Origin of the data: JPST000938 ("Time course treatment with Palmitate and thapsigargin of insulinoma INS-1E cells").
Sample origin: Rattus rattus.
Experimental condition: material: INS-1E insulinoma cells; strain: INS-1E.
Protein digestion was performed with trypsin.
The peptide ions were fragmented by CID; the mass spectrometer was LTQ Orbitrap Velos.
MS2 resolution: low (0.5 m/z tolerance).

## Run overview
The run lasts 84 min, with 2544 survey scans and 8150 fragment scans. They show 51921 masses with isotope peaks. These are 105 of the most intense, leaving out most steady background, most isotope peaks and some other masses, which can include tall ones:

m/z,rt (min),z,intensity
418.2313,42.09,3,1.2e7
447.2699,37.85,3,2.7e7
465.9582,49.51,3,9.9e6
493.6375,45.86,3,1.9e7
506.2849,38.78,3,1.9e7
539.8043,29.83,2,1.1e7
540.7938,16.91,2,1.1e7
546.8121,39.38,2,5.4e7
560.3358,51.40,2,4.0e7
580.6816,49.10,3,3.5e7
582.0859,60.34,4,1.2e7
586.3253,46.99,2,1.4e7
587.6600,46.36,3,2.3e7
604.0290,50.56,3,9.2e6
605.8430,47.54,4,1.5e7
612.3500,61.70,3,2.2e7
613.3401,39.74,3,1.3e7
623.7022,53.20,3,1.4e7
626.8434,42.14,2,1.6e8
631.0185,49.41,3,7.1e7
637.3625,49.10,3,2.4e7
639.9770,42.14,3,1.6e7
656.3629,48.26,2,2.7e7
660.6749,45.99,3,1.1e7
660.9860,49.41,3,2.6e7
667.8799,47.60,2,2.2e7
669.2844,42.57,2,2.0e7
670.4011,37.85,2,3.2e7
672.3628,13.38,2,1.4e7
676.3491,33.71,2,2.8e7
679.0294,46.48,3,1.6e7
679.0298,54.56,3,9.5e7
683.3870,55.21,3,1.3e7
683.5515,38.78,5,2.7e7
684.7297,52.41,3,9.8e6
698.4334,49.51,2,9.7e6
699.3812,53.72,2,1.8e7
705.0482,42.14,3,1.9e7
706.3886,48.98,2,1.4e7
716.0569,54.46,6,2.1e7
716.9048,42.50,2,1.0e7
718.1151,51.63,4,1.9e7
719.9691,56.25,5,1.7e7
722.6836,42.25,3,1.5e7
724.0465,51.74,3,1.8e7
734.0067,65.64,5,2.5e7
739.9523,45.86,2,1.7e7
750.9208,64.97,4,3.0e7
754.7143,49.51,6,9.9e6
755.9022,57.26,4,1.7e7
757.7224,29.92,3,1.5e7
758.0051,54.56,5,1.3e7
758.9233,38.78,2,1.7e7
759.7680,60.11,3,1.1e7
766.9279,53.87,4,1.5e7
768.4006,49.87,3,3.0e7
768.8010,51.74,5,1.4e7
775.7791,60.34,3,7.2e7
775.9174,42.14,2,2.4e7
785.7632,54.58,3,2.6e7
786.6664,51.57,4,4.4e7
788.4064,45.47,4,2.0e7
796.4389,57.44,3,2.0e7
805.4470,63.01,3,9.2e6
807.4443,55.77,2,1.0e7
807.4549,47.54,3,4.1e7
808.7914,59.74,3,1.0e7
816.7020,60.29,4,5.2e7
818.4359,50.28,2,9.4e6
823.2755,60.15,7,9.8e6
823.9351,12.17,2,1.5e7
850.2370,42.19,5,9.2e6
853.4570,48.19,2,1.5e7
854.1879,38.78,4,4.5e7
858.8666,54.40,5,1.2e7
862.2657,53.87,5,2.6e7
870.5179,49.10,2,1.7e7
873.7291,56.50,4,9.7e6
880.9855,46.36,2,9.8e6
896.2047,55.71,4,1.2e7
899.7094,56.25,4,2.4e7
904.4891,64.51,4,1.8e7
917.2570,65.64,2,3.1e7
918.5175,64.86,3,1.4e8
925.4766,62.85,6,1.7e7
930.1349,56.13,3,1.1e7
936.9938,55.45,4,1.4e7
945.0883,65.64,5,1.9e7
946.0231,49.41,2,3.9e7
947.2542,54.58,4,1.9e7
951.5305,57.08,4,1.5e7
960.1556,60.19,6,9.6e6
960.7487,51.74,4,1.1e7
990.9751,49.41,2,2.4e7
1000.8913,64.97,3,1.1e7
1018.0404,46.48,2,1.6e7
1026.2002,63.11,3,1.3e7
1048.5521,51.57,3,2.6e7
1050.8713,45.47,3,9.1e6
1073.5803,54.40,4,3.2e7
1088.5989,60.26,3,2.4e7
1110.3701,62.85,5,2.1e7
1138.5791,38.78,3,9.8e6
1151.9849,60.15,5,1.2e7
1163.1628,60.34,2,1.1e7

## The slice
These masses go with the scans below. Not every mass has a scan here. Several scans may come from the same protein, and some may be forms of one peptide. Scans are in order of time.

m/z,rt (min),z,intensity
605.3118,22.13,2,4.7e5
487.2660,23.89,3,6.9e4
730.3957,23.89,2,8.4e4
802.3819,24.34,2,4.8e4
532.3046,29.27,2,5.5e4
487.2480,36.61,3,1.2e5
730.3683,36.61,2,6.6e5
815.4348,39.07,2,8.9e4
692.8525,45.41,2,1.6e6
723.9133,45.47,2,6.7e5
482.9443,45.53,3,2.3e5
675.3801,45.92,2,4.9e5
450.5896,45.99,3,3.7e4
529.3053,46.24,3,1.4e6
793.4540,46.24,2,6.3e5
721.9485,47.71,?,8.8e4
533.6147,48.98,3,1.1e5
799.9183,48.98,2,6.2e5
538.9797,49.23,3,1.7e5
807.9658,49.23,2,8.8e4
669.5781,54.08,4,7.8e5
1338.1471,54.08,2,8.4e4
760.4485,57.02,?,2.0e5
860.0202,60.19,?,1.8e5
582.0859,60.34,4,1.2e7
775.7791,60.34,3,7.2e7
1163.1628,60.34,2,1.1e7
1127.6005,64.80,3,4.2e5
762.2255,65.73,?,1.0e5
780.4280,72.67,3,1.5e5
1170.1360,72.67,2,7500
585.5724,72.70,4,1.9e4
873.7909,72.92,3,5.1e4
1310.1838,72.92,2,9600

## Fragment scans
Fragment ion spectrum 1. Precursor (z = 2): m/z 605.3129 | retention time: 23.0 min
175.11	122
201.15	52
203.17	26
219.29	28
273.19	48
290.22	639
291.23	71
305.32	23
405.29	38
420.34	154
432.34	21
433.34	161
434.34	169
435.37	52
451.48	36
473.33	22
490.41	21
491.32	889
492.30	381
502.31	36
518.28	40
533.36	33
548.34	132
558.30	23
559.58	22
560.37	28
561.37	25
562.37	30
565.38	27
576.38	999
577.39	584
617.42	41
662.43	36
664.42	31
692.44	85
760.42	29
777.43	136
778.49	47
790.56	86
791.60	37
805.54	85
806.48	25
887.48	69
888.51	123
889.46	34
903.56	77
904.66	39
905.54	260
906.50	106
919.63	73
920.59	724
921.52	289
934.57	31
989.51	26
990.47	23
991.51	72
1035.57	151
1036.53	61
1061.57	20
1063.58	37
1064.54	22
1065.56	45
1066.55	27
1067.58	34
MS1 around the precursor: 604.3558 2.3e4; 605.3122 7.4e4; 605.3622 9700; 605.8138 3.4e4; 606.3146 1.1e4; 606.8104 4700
Annotation:
b2-NH3	576.38
b5	920.59
y2	290.22
b5 M+1	921.52
b1	433.34
b6	1035.57
y6	777.43
y1	175.11
b3	692.44
b4	805.54
b5-NH3	903.56
b6 M+1	1036.53
y2-NH3	273.19
y6 M+1	778.49
y5	617.42
y4	518.28
b5-NH3 M+1	904.66
a3	664.42
y6-NH3	760.42
a2	565.38
b4 M+1	806.48
Candidate sequences: {"(itraq8)-QC(cam)VIDDR": 0.98}

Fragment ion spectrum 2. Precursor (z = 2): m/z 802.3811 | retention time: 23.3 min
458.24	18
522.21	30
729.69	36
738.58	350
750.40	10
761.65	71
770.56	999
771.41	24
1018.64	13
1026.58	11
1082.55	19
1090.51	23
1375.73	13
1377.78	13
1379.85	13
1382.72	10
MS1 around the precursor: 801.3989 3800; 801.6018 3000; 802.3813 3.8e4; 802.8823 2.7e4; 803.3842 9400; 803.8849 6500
Annotation:
y4	522.21
b7	1082.55
Candidate sequences: {"(itraq8)-EGM(diox)SIVEAM(ox)ER": 0.40}

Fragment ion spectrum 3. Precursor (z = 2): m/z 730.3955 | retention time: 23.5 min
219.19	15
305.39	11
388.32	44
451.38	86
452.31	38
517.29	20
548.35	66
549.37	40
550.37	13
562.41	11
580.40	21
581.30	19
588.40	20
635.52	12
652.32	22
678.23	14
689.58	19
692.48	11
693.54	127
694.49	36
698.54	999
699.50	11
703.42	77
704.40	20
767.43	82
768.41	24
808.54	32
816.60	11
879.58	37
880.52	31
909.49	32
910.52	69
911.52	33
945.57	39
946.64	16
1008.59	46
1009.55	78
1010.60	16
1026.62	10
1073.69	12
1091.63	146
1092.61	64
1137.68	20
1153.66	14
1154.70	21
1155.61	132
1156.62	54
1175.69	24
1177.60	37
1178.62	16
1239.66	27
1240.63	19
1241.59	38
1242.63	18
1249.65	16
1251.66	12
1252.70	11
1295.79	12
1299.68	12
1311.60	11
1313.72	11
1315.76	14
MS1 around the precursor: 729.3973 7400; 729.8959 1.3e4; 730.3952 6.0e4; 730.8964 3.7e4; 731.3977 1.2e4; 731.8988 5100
Annotation:
y3	693.54
y1	451.38
b4	767.43
b6	1009.55
y6	1008.59
b1	452.31
y5	879.58
y3 M+1	694.49
y4	808.54
b5	880.52
b4 M+1	768.41
b3	652.32
y2	580.40
b6 M+1	1010.60
Candidate sequences: {"(itraq8)-M(ox)EADLEK(itraq8)": 0.99}

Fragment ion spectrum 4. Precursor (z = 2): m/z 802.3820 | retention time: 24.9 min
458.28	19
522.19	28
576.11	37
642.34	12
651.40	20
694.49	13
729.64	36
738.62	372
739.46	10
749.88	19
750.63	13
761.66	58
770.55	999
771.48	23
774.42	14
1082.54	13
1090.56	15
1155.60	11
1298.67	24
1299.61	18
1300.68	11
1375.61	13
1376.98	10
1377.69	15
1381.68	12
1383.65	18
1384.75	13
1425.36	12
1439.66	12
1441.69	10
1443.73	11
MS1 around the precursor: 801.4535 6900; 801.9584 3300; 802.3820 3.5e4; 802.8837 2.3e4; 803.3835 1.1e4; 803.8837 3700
Annotation:
y4	522.19
y5	651.40
Candidate sequences: {"(itraq8)-EGM(diox)SIVEAM(ox)ER": 0.40}

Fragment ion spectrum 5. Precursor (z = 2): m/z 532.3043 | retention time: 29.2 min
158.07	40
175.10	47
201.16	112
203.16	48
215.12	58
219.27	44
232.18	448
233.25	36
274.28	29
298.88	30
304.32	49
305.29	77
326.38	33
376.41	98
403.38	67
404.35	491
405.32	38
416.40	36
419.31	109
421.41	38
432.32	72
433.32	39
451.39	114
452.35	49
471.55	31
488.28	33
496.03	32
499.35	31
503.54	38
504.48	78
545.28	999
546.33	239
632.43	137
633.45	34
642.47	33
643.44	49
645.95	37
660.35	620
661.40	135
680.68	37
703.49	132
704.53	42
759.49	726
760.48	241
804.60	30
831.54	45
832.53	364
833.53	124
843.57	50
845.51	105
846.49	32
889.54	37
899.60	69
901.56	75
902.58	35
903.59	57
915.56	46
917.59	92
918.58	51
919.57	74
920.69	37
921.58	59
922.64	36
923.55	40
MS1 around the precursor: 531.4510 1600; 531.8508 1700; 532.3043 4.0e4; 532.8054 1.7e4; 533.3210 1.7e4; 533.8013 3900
Annotation:
y5	545.28
y6	660.35
b1	404.35
y2	232.18
b5	832.53
y5 M+1	546.33
b3	632.43
y6 M+1	661.40
b4	703.49
b5 M+1	833.53
a1	376.41
y4	432.32
y2-NH3	215.12
y6-NH3	643.44
y1	175.10
b4 M+1	704.53
b1 M+1	405.32
b6	889.54
b3 M+1	633.45
Candidate sequences: {"(itraq8)-VDIAEGR": 0.99}

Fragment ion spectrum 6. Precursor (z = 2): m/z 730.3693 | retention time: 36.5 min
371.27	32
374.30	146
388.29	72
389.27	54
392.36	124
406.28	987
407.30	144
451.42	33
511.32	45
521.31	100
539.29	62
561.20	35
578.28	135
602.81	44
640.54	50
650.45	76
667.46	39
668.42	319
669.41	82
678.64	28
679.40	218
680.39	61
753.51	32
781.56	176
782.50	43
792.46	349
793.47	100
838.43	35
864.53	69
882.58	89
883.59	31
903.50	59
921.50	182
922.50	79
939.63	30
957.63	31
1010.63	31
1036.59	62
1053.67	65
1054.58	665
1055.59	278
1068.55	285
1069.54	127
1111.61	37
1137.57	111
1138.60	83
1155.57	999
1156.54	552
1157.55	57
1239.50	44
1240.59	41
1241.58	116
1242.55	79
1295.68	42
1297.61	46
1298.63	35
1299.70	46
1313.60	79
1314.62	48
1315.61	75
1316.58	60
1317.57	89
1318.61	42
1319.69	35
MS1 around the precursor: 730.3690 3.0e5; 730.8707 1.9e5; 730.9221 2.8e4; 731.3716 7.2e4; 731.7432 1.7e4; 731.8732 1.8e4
Annotation:
y4	406.28
b7	1054.58
y8	792.46
b3	668.42
y10	1068.55
b7 M+1	1055.59
y7	679.40
y9	921.50
b4	781.56
y4 M+1	407.30
y6	578.28
y10 M+1	1069.54
b1	392.36
y8 M+1	793.47
y5	521.31
b5	882.58
b3 M+1	669.41
y9 M+1	922.50
b3-H2O	650.45
y4-H2O	388.29
b5-H2O	864.53
b2	539.29
b7-H2O	1036.59
y7 M+1	680.39
y9-H2O	903.50
a3	640.54
a2	511.32
b4 M+1	782.50
b8	1111.61
y6-NH3	561.20
a4	753.51
b5 M+1	883.59
b6	939.63
Candidate sequences: {"(itraq8)-SFELTGDGSSR": 0.99}

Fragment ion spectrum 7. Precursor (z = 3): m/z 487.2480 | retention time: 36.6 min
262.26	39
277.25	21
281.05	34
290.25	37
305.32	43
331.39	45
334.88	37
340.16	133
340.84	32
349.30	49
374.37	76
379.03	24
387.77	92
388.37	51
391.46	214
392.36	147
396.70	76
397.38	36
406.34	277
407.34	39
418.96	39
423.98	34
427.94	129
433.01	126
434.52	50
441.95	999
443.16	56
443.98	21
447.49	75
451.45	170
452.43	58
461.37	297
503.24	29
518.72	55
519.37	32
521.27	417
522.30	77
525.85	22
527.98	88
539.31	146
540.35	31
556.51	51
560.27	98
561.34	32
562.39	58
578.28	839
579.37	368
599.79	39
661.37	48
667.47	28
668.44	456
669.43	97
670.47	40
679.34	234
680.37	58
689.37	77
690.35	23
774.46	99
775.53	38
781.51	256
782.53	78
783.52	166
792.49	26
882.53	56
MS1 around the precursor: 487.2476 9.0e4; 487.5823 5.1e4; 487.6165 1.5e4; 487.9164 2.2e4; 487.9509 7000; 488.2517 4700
The same neutral mass as scan 6, in a different charge state and at about the same time. Recurring here: scan 6's b3, b4, b5, y4, y5, y6, y7 and y8.
Annotation:
b5^2+	441.95
y6	578.28
b3	668.44
y5	521.27
y6 M+1	579.37
y9^2+ or b6-H2O^2+	461.37
y4	406.34
b4	781.51
y7	679.34
b4^2+	391.46
b2	539.31
y7^2+	340.16
b5-H2O^2+	433.01
y8-H2O	774.46
y6-H2O	560.27
b3 M+1	669.43
y8-H2O^2+	387.77
b7^2+	527.98
b4 M+1	782.53
y5 M+1	522.30
y7 M+1	680.37
b5	882.53
y3	349.30
y2	262.26
y4 M+1	407.34
y8-H2O M+1	775.53
y6-H2O M+1	561.34
b2 M+1	540.35
y8	792.49
Candidate sequences: {"(itraq8)-SFELTGDGSSR": 0.99}

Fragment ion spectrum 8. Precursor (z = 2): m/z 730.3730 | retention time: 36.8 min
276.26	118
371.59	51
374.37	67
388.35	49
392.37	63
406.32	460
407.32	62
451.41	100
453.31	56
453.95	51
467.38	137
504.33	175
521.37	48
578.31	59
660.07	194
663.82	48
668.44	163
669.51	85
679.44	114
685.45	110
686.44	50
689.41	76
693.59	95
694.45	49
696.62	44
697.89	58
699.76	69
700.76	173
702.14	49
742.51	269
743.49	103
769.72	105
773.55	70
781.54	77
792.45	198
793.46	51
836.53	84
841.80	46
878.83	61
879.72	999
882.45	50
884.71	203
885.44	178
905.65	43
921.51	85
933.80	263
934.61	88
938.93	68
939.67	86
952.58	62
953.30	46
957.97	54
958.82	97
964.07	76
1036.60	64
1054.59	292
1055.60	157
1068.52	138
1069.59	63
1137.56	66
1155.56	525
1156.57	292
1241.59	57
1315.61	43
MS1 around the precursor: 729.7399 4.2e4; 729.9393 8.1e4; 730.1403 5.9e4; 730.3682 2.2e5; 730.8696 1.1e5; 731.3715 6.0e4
The same precursor as scan 6 and at about the same time. Recurring here: that scan's b6, b7, y4, y6, y7, y8, y9 and y10.
Annotation:
y4	406.32
b7	1054.59
y8	792.45
y5-NH3	504.33
b3	668.44
b7 M+1	1055.60
y10	1068.52
y7	679.44
b6	939.67
b3 M+1	669.51
y9	921.51
b4	781.54
b7-H2O	1036.60
y10 M+1	1069.59
b1	392.37
y4 M+1	407.32
y6	578.31
y8 M+1	793.46
b5	882.45
Candidate sequences: {"(itraq8)-SFELTGDGSSR": 0.90}

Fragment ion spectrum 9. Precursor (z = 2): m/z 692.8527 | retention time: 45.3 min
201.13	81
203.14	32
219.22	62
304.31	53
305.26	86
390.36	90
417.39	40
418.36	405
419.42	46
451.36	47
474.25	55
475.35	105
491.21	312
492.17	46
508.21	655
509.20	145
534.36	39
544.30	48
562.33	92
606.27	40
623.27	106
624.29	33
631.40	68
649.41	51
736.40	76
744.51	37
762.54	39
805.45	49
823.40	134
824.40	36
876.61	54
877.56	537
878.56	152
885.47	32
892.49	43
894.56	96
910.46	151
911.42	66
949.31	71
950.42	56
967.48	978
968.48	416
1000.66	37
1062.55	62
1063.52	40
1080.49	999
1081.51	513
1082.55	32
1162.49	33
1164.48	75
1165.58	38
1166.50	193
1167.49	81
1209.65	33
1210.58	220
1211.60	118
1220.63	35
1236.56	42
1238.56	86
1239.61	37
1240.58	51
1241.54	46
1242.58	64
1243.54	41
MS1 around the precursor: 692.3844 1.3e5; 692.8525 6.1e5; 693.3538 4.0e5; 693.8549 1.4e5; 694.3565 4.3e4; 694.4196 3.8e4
Annotation:
y8	967.48
y3	508.21
b6	877.56
y8 M+1	968.48
b1	418.36
y3-NH3	491.21
b8	1210.58
b6 M+1	878.56
y7	910.46
y3 M+1	509.20
y6	823.40
b8 M+1	1211.60
y4	623.27
b2	475.35
b3	562.33
a1	390.36
y5	736.40
b4-H2O	631.40
y7 M+1	911.42
b4	649.41
y6-H2O	805.45
b3-H2O	544.30
y3-NH3 M+1	492.17
b1 M+1	419.42
y7-H2O	892.49
y4-NH3	606.27
b5	762.54
a3	534.36
b5-H2O	744.51
y6 M+1	824.40
y4 M+1	624.29
Candidate sequences: {"(itraq8)-LGSSLDW(diox)DR": 0.60}

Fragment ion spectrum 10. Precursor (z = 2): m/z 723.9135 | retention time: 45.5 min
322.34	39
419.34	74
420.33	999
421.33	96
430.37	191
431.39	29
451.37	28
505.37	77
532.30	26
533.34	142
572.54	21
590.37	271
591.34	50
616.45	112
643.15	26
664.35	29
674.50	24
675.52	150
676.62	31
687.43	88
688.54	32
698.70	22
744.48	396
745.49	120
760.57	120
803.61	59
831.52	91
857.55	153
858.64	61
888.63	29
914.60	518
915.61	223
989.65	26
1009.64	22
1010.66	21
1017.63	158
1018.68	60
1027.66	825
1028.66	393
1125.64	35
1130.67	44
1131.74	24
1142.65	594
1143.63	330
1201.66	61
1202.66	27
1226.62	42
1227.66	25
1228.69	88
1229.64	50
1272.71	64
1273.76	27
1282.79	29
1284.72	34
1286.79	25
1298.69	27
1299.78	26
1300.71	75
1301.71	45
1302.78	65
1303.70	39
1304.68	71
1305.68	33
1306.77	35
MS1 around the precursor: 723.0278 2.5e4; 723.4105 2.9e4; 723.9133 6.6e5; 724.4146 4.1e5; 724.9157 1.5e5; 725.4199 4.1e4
Annotation:
b1	420.33
y11	1027.66
y10	914.60
y8	744.48
y11 M+1	1028.66
b3	590.37
y10 M+1	915.61
y4	430.37
b8	1017.63
y9	857.55
a4	675.52
b2	533.34
b5	760.57
y8 M+1	745.49
y6	616.45
b1 M+1	421.33
b6	831.52
y7	687.43
a2	505.37
b11	1272.71
b10	1201.66
y9 M+1	858.64
b8 M+1	1018.68
a6	803.61
b3 M+1	591.34
b9	1130.67
y7 M+1	688.54
b7	888.63
y4 M+1	431.39
b11 M+1	1273.76
b10 M+1	1202.66
a8	989.65
b9 M+1	1131.74
y11-H2O	1009.64
b3-H2O	572.54
Candidate sequences: {"(itraq8)-DLGLGAGELAAR": 0.99}

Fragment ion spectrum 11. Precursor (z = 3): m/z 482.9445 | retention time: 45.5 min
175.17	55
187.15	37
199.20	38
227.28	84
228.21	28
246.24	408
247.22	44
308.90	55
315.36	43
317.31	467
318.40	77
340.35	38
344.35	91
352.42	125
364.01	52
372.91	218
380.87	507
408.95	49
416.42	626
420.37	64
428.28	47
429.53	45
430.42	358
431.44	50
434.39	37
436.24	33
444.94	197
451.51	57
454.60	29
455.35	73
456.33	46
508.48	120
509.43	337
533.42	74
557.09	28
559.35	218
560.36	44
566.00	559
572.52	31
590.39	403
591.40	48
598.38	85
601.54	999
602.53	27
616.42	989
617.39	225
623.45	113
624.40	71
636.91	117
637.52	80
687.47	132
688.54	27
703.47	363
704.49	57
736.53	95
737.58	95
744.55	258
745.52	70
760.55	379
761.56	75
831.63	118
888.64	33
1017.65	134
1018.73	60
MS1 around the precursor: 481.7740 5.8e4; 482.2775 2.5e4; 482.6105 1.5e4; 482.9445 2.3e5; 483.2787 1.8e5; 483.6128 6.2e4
Same neutral mass as scan 10, in a different charge state and at about the same time. Recurring here: that scan's b5, b6, b7, b8, y4, y6, y7 and y8.
Annotation:
b10^2+	601.54
y6	616.42
b6^2+	416.42
b9^2+	566.00
b5^2+	380.87
y3	317.31
y2	246.24
b3	590.39
b5	760.55
b4	703.47
y4	430.42
b8^2+	509.43
y8	744.55
y6 M+1	617.39
y5	559.35
y8^2+	372.91
b7^2+	444.94
b8	1017.65
y7	687.47
b4^2+	352.42
b6	831.63
b11^2+	636.91
y7^2+	344.35
y6-H2O	598.38
b5 M+1	761.56
b2	533.42
y8 M+1	745.52
b8 M+1	1018.73
b4 M+1	704.49
y6^2+	308.90
y1	175.17
y4 M+1	431.44
b3 M+1	591.40
y5 M+1	560.36
b7	888.64
y7 M+1	688.54
Candidate sequences: {"(itraq8)-DLGLGAGELAAR": 0.99}

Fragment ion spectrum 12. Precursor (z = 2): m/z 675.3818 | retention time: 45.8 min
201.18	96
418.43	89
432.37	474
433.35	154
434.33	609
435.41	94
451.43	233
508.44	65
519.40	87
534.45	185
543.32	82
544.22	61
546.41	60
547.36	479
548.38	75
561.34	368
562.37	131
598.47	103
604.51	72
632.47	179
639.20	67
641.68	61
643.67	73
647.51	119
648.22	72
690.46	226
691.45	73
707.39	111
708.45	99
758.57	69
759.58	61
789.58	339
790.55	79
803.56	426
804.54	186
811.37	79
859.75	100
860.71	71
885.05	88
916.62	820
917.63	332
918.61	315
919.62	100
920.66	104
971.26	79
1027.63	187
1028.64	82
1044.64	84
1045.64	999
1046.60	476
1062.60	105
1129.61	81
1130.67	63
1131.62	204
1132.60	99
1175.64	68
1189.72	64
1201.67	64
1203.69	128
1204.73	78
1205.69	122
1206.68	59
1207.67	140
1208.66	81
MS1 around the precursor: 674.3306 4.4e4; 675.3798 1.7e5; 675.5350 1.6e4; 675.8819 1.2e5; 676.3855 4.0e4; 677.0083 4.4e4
Annotation:
y8	916.62
b1	434.33
b2	547.36
y4	432.37
y7	803.56
y5	561.34
b4	789.58
y8 M+1	917.63
y6	690.46
y7 M+1	804.54
a3	632.47
y4 M+1	433.35
y5 M+1	562.37
b7	1062.60
b1 M+1	435.41
a2	519.40
b7-H2O	1044.64
y5-H2O	543.32
b4 M+1	790.55
b2 M+1	548.38
y6 M+1	691.45
b8	1175.64
Candidate sequences: {"(itraq8)-ELLEESGLR": 0.99}

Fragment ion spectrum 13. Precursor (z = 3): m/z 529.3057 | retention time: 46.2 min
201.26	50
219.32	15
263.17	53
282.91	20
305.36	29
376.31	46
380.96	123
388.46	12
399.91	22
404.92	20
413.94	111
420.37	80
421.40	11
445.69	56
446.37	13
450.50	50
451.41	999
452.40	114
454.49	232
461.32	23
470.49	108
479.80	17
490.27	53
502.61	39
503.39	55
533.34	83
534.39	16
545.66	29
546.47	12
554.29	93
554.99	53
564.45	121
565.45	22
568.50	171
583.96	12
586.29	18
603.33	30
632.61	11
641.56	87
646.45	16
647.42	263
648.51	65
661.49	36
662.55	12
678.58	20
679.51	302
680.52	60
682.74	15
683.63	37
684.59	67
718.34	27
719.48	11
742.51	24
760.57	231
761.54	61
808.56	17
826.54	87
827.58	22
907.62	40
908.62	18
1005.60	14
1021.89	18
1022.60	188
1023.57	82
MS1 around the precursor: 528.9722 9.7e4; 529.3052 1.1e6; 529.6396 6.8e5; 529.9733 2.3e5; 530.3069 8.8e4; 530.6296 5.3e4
Annotation:
y1	451.41
y3	679.51
b3	647.42
b5^2+	454.49
b4	760.57
b6	1022.60
b7^2+	568.50
b4^2+	380.96
y2	564.45
y1 M+1	452.40
y4^2+	413.94
y5^2+	470.49
y4	826.54
b2	533.34
b6 M+1	1023.57
b1	420.37
b3 M+1	648.51
b4 M+1	761.54
y3 M+1	680.52
b5	907.62
y3-H2O	661.49
b4-H2O	742.51
y5-H2O^2+	461.32
y4 M+1	827.58
y2 M+1	565.45
b5 M+1	908.62
b2 M+1	534.39
y3-H2O M+1	662.55
b1 M+1	421.40
Candidate sequences: {"(itraq8)-DLNLM(ox)DIK(itraq8)": 0.99}

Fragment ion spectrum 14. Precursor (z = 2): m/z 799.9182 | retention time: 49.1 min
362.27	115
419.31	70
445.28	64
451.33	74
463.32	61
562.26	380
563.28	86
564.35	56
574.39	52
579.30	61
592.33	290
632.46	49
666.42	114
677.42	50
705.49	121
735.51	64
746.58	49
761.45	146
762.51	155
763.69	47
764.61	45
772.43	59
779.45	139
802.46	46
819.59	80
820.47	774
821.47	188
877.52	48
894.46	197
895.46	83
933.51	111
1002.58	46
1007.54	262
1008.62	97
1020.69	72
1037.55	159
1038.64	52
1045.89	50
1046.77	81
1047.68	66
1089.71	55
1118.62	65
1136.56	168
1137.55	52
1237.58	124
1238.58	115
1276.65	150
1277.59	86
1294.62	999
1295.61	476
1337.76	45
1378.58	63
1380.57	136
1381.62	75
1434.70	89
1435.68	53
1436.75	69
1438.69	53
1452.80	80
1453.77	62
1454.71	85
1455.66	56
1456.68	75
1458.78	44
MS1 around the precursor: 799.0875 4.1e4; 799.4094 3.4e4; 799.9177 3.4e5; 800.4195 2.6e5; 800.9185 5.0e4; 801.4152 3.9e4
Annotation:
b5	820.47
y4-NH3	562.26
b3	592.33
y8	1007.54
y7	894.46
b5 M+1	821.47
y9	1136.56
y6-H2O	761.45
y6	779.45
y10	1237.58
b4	705.49
b1	362.27
y5	666.42
b6	933.51
y8 M+1	1008.62
y4-NH3 M+1	563.28
y7 M+1	895.46
b7	1020.69
y9-H2O	1118.62
b2-H2O	445.28
b2	463.32
y4	579.30
y9 M+1	1137.55
b3-H2O	574.39
a4	677.42
y7-NH3	877.52
b7-H2O	1002.58
b5-H2O	802.46
b9	1337.76
Candidate sequences: {"(itraq8)-GTELDLSW(diox)VSR": 0.90}

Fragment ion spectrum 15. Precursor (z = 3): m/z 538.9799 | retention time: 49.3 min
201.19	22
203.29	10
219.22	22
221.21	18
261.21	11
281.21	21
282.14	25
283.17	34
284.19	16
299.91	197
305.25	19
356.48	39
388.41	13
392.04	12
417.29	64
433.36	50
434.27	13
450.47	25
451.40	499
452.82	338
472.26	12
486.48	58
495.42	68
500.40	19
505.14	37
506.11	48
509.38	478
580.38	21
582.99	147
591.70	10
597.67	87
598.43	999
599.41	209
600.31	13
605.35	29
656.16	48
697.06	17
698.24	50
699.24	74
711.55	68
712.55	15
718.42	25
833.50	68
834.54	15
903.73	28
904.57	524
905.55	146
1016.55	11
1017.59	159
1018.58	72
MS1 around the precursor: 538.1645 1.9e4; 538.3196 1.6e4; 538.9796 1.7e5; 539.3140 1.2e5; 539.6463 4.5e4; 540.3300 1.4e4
Annotation:
y2	598.43
b6	904.57
y1	451.40
b7^2+	509.38
b6^2+	452.82
y2 M+1	599.41
y2^2+	299.91
b7	1017.59
b8^2+ or y8-H2O^2+	582.99
b6 M+1	905.55
b7 M+1	1018.58
b5	833.50
y3	711.55
b5^2+	417.29
y6^2+	506.11
y3^2+	356.48
b3	605.35
b4	718.42
y2-H2O	580.38
y3 M+1	712.55
b5 M+1	834.54
Candidate sequences: {"(itraq8)-QGDIDAIFK(itraq8)": 0.99}

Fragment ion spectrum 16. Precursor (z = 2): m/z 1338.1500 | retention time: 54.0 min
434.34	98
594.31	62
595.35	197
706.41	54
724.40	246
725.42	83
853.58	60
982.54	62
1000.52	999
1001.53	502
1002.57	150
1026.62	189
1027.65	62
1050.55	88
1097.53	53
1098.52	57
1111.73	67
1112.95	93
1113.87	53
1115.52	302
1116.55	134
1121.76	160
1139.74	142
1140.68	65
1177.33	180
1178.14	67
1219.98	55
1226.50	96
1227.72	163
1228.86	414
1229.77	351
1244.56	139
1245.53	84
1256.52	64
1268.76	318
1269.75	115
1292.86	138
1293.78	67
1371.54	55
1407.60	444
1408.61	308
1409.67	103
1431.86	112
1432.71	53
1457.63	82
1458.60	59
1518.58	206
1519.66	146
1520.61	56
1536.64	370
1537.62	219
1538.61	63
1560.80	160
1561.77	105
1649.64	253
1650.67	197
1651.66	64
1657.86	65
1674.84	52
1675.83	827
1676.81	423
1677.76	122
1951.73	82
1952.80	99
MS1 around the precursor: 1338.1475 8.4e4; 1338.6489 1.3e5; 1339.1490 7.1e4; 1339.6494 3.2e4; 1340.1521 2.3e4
Annotation:
y7	1000.52
b8	1675.83
y7 M+1	1001.53
y10	1407.60
b8 M+1	1676.81
y11	1536.64
b5	1268.76
y10 M+1	1408.61
y8	1115.52
y12	1649.64
y5	724.40
y11 M+1	1537.62
y11-H2O	1518.58
y12 M+1	1650.67
y4	595.35
b3	1026.62
b7	1560.80
b4-H2O or y14^2+	1121.76
b4	1139.74
y9	1244.56
y8 M+1	1116.55
b5 M+1	1269.75
b6	1431.86
b7 M+1	1561.77
b1	434.34
y9-H2O	1226.50
y9 M+1	1245.53
y5 M+1	725.42
a4	1111.73
b8-H2O	1657.86
b4 M+1	1140.68
b2	594.31
b3 M+1	1027.65
y7-H2O	982.54
y6	853.58
y8-NH3	1098.52
y5-H2O	706.41
y8-H2O	1097.53
b6 M+1	1432.71
Candidate sequences: {"(itraq8)-EC(cam)K(itraq8)IEYEDFEEC(cam)FLR": 0.99}

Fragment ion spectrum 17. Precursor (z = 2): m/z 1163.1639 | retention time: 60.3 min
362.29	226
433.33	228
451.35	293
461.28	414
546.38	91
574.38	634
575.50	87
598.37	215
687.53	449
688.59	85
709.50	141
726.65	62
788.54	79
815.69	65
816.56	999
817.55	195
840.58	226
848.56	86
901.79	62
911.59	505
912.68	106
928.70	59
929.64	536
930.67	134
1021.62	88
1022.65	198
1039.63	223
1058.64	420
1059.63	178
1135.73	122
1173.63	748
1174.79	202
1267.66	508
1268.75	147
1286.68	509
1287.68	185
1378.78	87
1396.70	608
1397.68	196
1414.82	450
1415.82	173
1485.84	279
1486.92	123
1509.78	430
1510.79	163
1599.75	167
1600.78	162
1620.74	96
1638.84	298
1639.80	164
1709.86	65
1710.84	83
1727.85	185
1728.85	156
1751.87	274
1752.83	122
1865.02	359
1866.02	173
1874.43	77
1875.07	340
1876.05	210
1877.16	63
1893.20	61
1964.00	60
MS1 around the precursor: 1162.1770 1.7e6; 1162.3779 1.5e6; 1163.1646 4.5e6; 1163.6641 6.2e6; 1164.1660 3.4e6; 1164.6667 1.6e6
Annotation:
b5	816.56
b8	1173.63
b3	574.38
y9	1396.70
b6	929.64
b9	1286.68
y8	1267.66
y5 or b6-H2O	911.59
b10	1414.82
b4	687.53
y10	1509.78
b7	1058.64
b2	461.28
y13	1865.02
b14	1875.07
y11	1638.84
y1	451.35
b11	1485.84
y12	1751.87
a2 or y1-H2O	433.33
y4	840.58
b1	362.29
y6	1039.63
y2	598.37
b14 M+1	1876.05
b8 M+1	1174.79
y9 M+1	1397.68
b5 M+1	817.55
b13	1727.85
b9 M+1	1287.68
b7 M+1	1059.63
b10 M+1	1415.82
y13 M+1	1866.02
b12	1599.75
y11 M+1	1639.80
y10 M+1	1510.79
b12 M+1	1600.78
b13 M+1	1728.85
y3-NH3	709.50
b6 M+1	930.67
b11 M+1	1486.92
y7-NH3	1135.73
y12 M+1	1752.83
a3	546.38
y6-H2O	1021.62
y9-H2O	1378.78
b3 M+1	575.50
b4 M+1	688.59
b13-NH3	1710.84
a5	788.54
b13-H2O	1709.86
a6	901.79
y14	1964.00
Candidate sequences: {"(itraq8)-GVLLEIEDLQANQFK(itraq8)": 0.99}

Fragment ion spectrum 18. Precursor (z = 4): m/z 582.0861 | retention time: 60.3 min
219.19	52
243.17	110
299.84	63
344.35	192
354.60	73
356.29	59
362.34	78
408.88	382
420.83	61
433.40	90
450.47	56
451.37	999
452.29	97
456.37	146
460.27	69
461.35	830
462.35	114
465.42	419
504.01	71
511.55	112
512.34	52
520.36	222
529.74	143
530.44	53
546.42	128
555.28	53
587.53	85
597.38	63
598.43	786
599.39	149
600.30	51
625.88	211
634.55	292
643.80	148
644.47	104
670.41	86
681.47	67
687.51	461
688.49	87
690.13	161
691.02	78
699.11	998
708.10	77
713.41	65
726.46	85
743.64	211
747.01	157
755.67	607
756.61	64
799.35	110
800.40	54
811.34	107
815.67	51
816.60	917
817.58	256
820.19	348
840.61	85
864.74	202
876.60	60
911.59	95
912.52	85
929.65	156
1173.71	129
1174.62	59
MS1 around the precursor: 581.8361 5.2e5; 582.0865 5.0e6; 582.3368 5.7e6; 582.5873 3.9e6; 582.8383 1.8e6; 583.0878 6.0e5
The same neutral mass as scan 17, in a different charge state and at about the same time. The peaks in common include that scan's b2, b4, b5, b6, b8, y1, y2 and y4.
Annotation:
y1	451.37
y9^2+	699.11
b5	816.60
b2	461.35
y2	598.43
y10^2+	755.67
b4	687.51
b6^2+	465.42
b5^2+	408.88
y11^2+	820.19
y8^2+	634.55
b5 M+1	817.58
y6^2+	520.36
b11^2+	743.64
b13^2+	864.74
b4^2+	344.35
y9-H2O^2+	690.13
b6	929.65
y2 M+1	599.39
b9^2+	643.80
y5^2+	456.37
b7^2+	529.74
b8	1173.71
a3	546.42
b2 M+1	462.35
y1 M+1	452.29
y5	911.59
a2 or y1-H2O	433.40
b4 M+1	688.49
y3	726.46
b8^2+	587.53
y4	840.61
b1	362.34
b10^2+	708.10
y2^2+	299.84
y4^2+	420.83
y12^2+	876.60
b8 M+1	1174.62
Candidate sequences: {"(itraq8)-GVLLEIEDLQANQFK(itraq8)": 0.99}

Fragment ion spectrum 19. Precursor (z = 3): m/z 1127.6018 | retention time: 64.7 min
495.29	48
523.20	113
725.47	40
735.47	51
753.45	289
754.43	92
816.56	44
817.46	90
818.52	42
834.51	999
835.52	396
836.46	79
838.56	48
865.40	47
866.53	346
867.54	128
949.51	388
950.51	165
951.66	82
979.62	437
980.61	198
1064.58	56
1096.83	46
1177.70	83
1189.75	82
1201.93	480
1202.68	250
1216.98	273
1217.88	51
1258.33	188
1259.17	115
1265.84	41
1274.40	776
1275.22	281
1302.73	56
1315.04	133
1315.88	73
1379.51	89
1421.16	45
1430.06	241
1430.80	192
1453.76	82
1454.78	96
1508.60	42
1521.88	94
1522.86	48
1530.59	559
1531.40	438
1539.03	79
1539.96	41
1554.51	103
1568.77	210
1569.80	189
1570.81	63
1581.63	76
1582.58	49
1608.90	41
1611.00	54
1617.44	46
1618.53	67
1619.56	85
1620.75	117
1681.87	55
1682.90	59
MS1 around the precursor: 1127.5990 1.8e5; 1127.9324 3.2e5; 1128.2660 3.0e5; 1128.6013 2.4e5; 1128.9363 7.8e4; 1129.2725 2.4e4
Annotation:
y7	834.51
b18^2+	1274.40
y20^2+	1201.93
b5	979.62
y7 M+1	835.52
y8	949.51
b4	866.53
b3	753.45
b17^2+	1216.98
y24^2+	1430.06
b5 M+1	980.61
y21^2+	1258.33
y8 M+1	950.51
y22^2+	1315.04
b4 M+1	867.54
b1	523.20
b23^2+	1554.51
b3 M+1	754.43
y7-NH3	817.46
y23^2+	1379.51
y10	1177.70
b7	1189.75
b8	1302.73
y9	1064.58
b3-H2O	735.47
a4	838.56
a1	495.29
y18^2+	1096.83
y7-H2O	816.56
y7-NH3 M+1	818.52
a3	725.47
Candidate sequences: {"(itraq8)-W(diox)TELLPLIQQYQVVRLDDC(cam)GLTEVR": 0.90}

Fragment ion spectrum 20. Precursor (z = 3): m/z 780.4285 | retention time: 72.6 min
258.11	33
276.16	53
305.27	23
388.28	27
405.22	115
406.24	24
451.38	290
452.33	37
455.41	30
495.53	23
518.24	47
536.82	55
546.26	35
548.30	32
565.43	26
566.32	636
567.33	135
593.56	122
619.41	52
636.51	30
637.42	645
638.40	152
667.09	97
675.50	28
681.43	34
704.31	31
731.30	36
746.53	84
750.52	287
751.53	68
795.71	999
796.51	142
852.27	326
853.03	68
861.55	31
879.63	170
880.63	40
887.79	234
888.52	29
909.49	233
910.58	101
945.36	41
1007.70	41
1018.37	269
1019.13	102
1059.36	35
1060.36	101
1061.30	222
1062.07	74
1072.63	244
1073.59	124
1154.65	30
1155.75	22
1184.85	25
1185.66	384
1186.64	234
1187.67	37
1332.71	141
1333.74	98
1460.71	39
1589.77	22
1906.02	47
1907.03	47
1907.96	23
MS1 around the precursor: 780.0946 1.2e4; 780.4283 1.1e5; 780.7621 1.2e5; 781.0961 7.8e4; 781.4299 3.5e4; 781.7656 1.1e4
Annotation:
b10^2+	795.71
y3	637.42
y2	566.32
b7	1185.66
b11^2+	852.27
y1	451.38
y4	750.52
b6	1072.63
b12^2+	887.79
b7 M+1	1186.64
b5	909.49
y5	879.63
y3 M+1	638.40
b8	1332.71
y2 M+1	567.33
b6 M+1	1073.59
b7^2+	593.56
b5 M+1	910.58
b8 M+1	1333.74
b8^2+	667.09
b4	746.53
y4 M+1	751.53
b6^2+	536.82
y3-H2O	619.41
y6	1007.70
y5 M+1	880.63
b9	1460.71
y1 M+1	452.33
b2	546.26
y2-H2O	548.30
y5-H2O	861.55
y7	1154.65
y12-H2O^2+	888.52
b3	675.50
y7 M+1	1155.75
b10	1589.77
Candidate sequences: {"(itraq8)-LQEAYYIFQELADK(itraq8)": 0.99}

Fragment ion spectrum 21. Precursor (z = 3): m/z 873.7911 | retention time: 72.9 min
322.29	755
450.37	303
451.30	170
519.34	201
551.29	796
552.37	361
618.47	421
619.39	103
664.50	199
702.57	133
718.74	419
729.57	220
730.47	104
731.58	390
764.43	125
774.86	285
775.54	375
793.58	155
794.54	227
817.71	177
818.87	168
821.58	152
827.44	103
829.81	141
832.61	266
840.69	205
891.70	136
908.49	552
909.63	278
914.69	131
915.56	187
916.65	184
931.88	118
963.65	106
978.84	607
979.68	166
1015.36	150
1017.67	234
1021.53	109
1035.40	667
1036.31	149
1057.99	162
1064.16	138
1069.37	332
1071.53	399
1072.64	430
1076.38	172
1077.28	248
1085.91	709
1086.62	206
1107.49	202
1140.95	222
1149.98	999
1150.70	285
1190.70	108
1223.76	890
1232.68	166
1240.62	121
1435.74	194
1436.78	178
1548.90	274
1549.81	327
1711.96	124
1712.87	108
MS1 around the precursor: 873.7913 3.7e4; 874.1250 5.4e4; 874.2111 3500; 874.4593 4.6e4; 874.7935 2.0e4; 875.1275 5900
Annotation:
b17^2+	1149.98
y4	551.29
y2	322.29
b16^2+	1085.91
b15^2+	1035.40
b14^2+	978.84
y7	908.49
b3	618.47
b10^2+	718.74
y8	1071.53
b4	731.58
y4 M+1	552.37
b11 M+1	1549.81
y3	450.37
b11^2+	774.86
y7 M+1	909.63
b11	1548.90
b5	832.61
b7	1017.67
y18^2+	1107.49
b2	519.34
y5	664.50
b10	1435.74
b10 M+1	1436.78
y6 or y12-NH3^2+	793.58
b12	1711.96
b12 M+1	1712.87
b3 M+1	619.39
Candidate sequences: {"(itraq8)-TLVLTGQW(diox)EALYDEITQFR": 0.85}

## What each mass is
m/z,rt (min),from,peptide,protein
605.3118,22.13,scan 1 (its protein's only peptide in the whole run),(itraq8)-QC(cam)VIDDR,Rras2 (rests on one peptide)
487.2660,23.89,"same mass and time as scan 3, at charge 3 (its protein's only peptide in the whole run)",(itraq8)-M(ox)EADLEK(itraq8),Qars1 (rests on one peptide)
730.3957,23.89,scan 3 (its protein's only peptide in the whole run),(itraq8)-M(ox)EADLEK(itraq8),Qars1 (rests on one peptide)
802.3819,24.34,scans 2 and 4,(itraq8)-EGM(diox)SIVEAM(ox)ER (only a guess),"Ppia, if the peptide is right"
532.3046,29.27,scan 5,(itraq8)-VDIAEGR,Eif4h
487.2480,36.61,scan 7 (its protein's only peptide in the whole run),(itraq8)-SFELTGDGSSR,Ccdc92 (rests on one peptide)
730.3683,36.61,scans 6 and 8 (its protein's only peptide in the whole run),(itraq8)-SFELTGDGSSR,Ccdc92 (rests on one peptide)
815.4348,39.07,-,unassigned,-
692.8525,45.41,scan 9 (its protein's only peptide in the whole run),(itraq8)-LGSSLDW(diox)DR (uncertain),"Vars1, if the peptide is right (rests on one peptide)"
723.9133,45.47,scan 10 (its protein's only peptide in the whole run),(itraq8)-DLGLGAGELAAR,Pcdhb7 (rests on one peptide)
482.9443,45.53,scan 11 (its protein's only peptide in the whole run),(itraq8)-DLGLGAGELAAR,Pcdhb7 (rests on one peptide)
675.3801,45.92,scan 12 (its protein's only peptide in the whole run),(itraq8)-ELLEESGLR,Nudt1 (rests on one peptide)
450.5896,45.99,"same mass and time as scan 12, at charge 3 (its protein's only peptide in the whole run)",(itraq8)-ELLEESGLR,Nudt1 (rests on one peptide)
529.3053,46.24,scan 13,(itraq8)-DLNLM(ox)DIK(itraq8),Iqgap1
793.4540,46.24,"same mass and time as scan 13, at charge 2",(itraq8)-DLNLM(ox)DIK(itraq8),Iqgap1
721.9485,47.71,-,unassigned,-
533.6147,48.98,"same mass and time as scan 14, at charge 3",(itraq8)-GTELDLSW(diox)VSR,Dera
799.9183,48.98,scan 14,(itraq8)-GTELDLSW(diox)VSR,Dera
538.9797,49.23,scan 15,(itraq8)-QGDIDAIFK(itraq8),Eif4h
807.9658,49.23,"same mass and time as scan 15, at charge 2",(itraq8)-QGDIDAIFK(itraq8),Eif4h
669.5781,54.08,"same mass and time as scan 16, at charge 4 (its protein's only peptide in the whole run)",(itraq8)-EC(cam)K(itraq8)IEYEDFEEC(cam)FLR,NADH dehydrogenase [ubiquinone] iron-sulfur protein 5 (A6IS32) (rests on one peptide)
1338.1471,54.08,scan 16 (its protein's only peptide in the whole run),(itraq8)-EC(cam)K(itraq8)IEYEDFEEC(cam)FLR,NADH dehydrogenase [ubiquinone] iron-sulfur protein 5 (A6IS32) (rests on one peptide)
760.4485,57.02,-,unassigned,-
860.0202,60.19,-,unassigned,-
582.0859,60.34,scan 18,(itraq8)-GVLLEIEDLQANQFK(itraq8),Iqgap1
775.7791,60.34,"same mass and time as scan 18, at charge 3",(itraq8)-GVLLEIEDLQANQFK(itraq8),Iqgap1
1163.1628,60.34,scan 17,(itraq8)-GVLLEIEDLQANQFK(itraq8),Iqgap1
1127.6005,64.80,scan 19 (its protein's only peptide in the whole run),(itraq8)-W(diox)TELLPLIQQYQVVRLDDC(cam)GLTEVR,Rnh1 (rests on one peptide)
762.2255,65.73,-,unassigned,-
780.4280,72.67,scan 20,(itraq8)-LQEAYYIFQELADK(itraq8),Cope
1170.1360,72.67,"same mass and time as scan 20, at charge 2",(itraq8)-LQEAYYIFQELADK(itraq8),Cope
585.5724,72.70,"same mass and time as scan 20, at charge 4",(itraq8)-LQEAYYIFQELADK(itraq8),Cope
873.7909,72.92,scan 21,(itraq8)-TLVLTGQW(diox)EALYDEITQFR,Dera
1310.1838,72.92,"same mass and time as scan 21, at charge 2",(itraq8)-TLVLTGQW(diox)EALYDEITQFR,Dera

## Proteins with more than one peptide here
- Scans 5 and 15: 2 peptides of Eukaryotic translation initiation factor 4H (Eif4h, Q5XI72, Rattus norvegicus). These scans cover residues 55-63 and 113-119 of its 248 residues.
- Scans 13, 17 and 18: 2 peptides of IQ motif containing GTPase activating protein 1 (Iqgap1, A0A8I6AJK7, Rattus norvegicus). These scans cover residues 1028-1035 and 1691-1705 of its 1776 residues.
- Scans 14 and 21: 2 peptides of deoxyribose-phosphate aldolase (Dera, F1M1H0, Rattus norvegicus). These scans cover residues 7-17 and 161-179 of its 318 residues.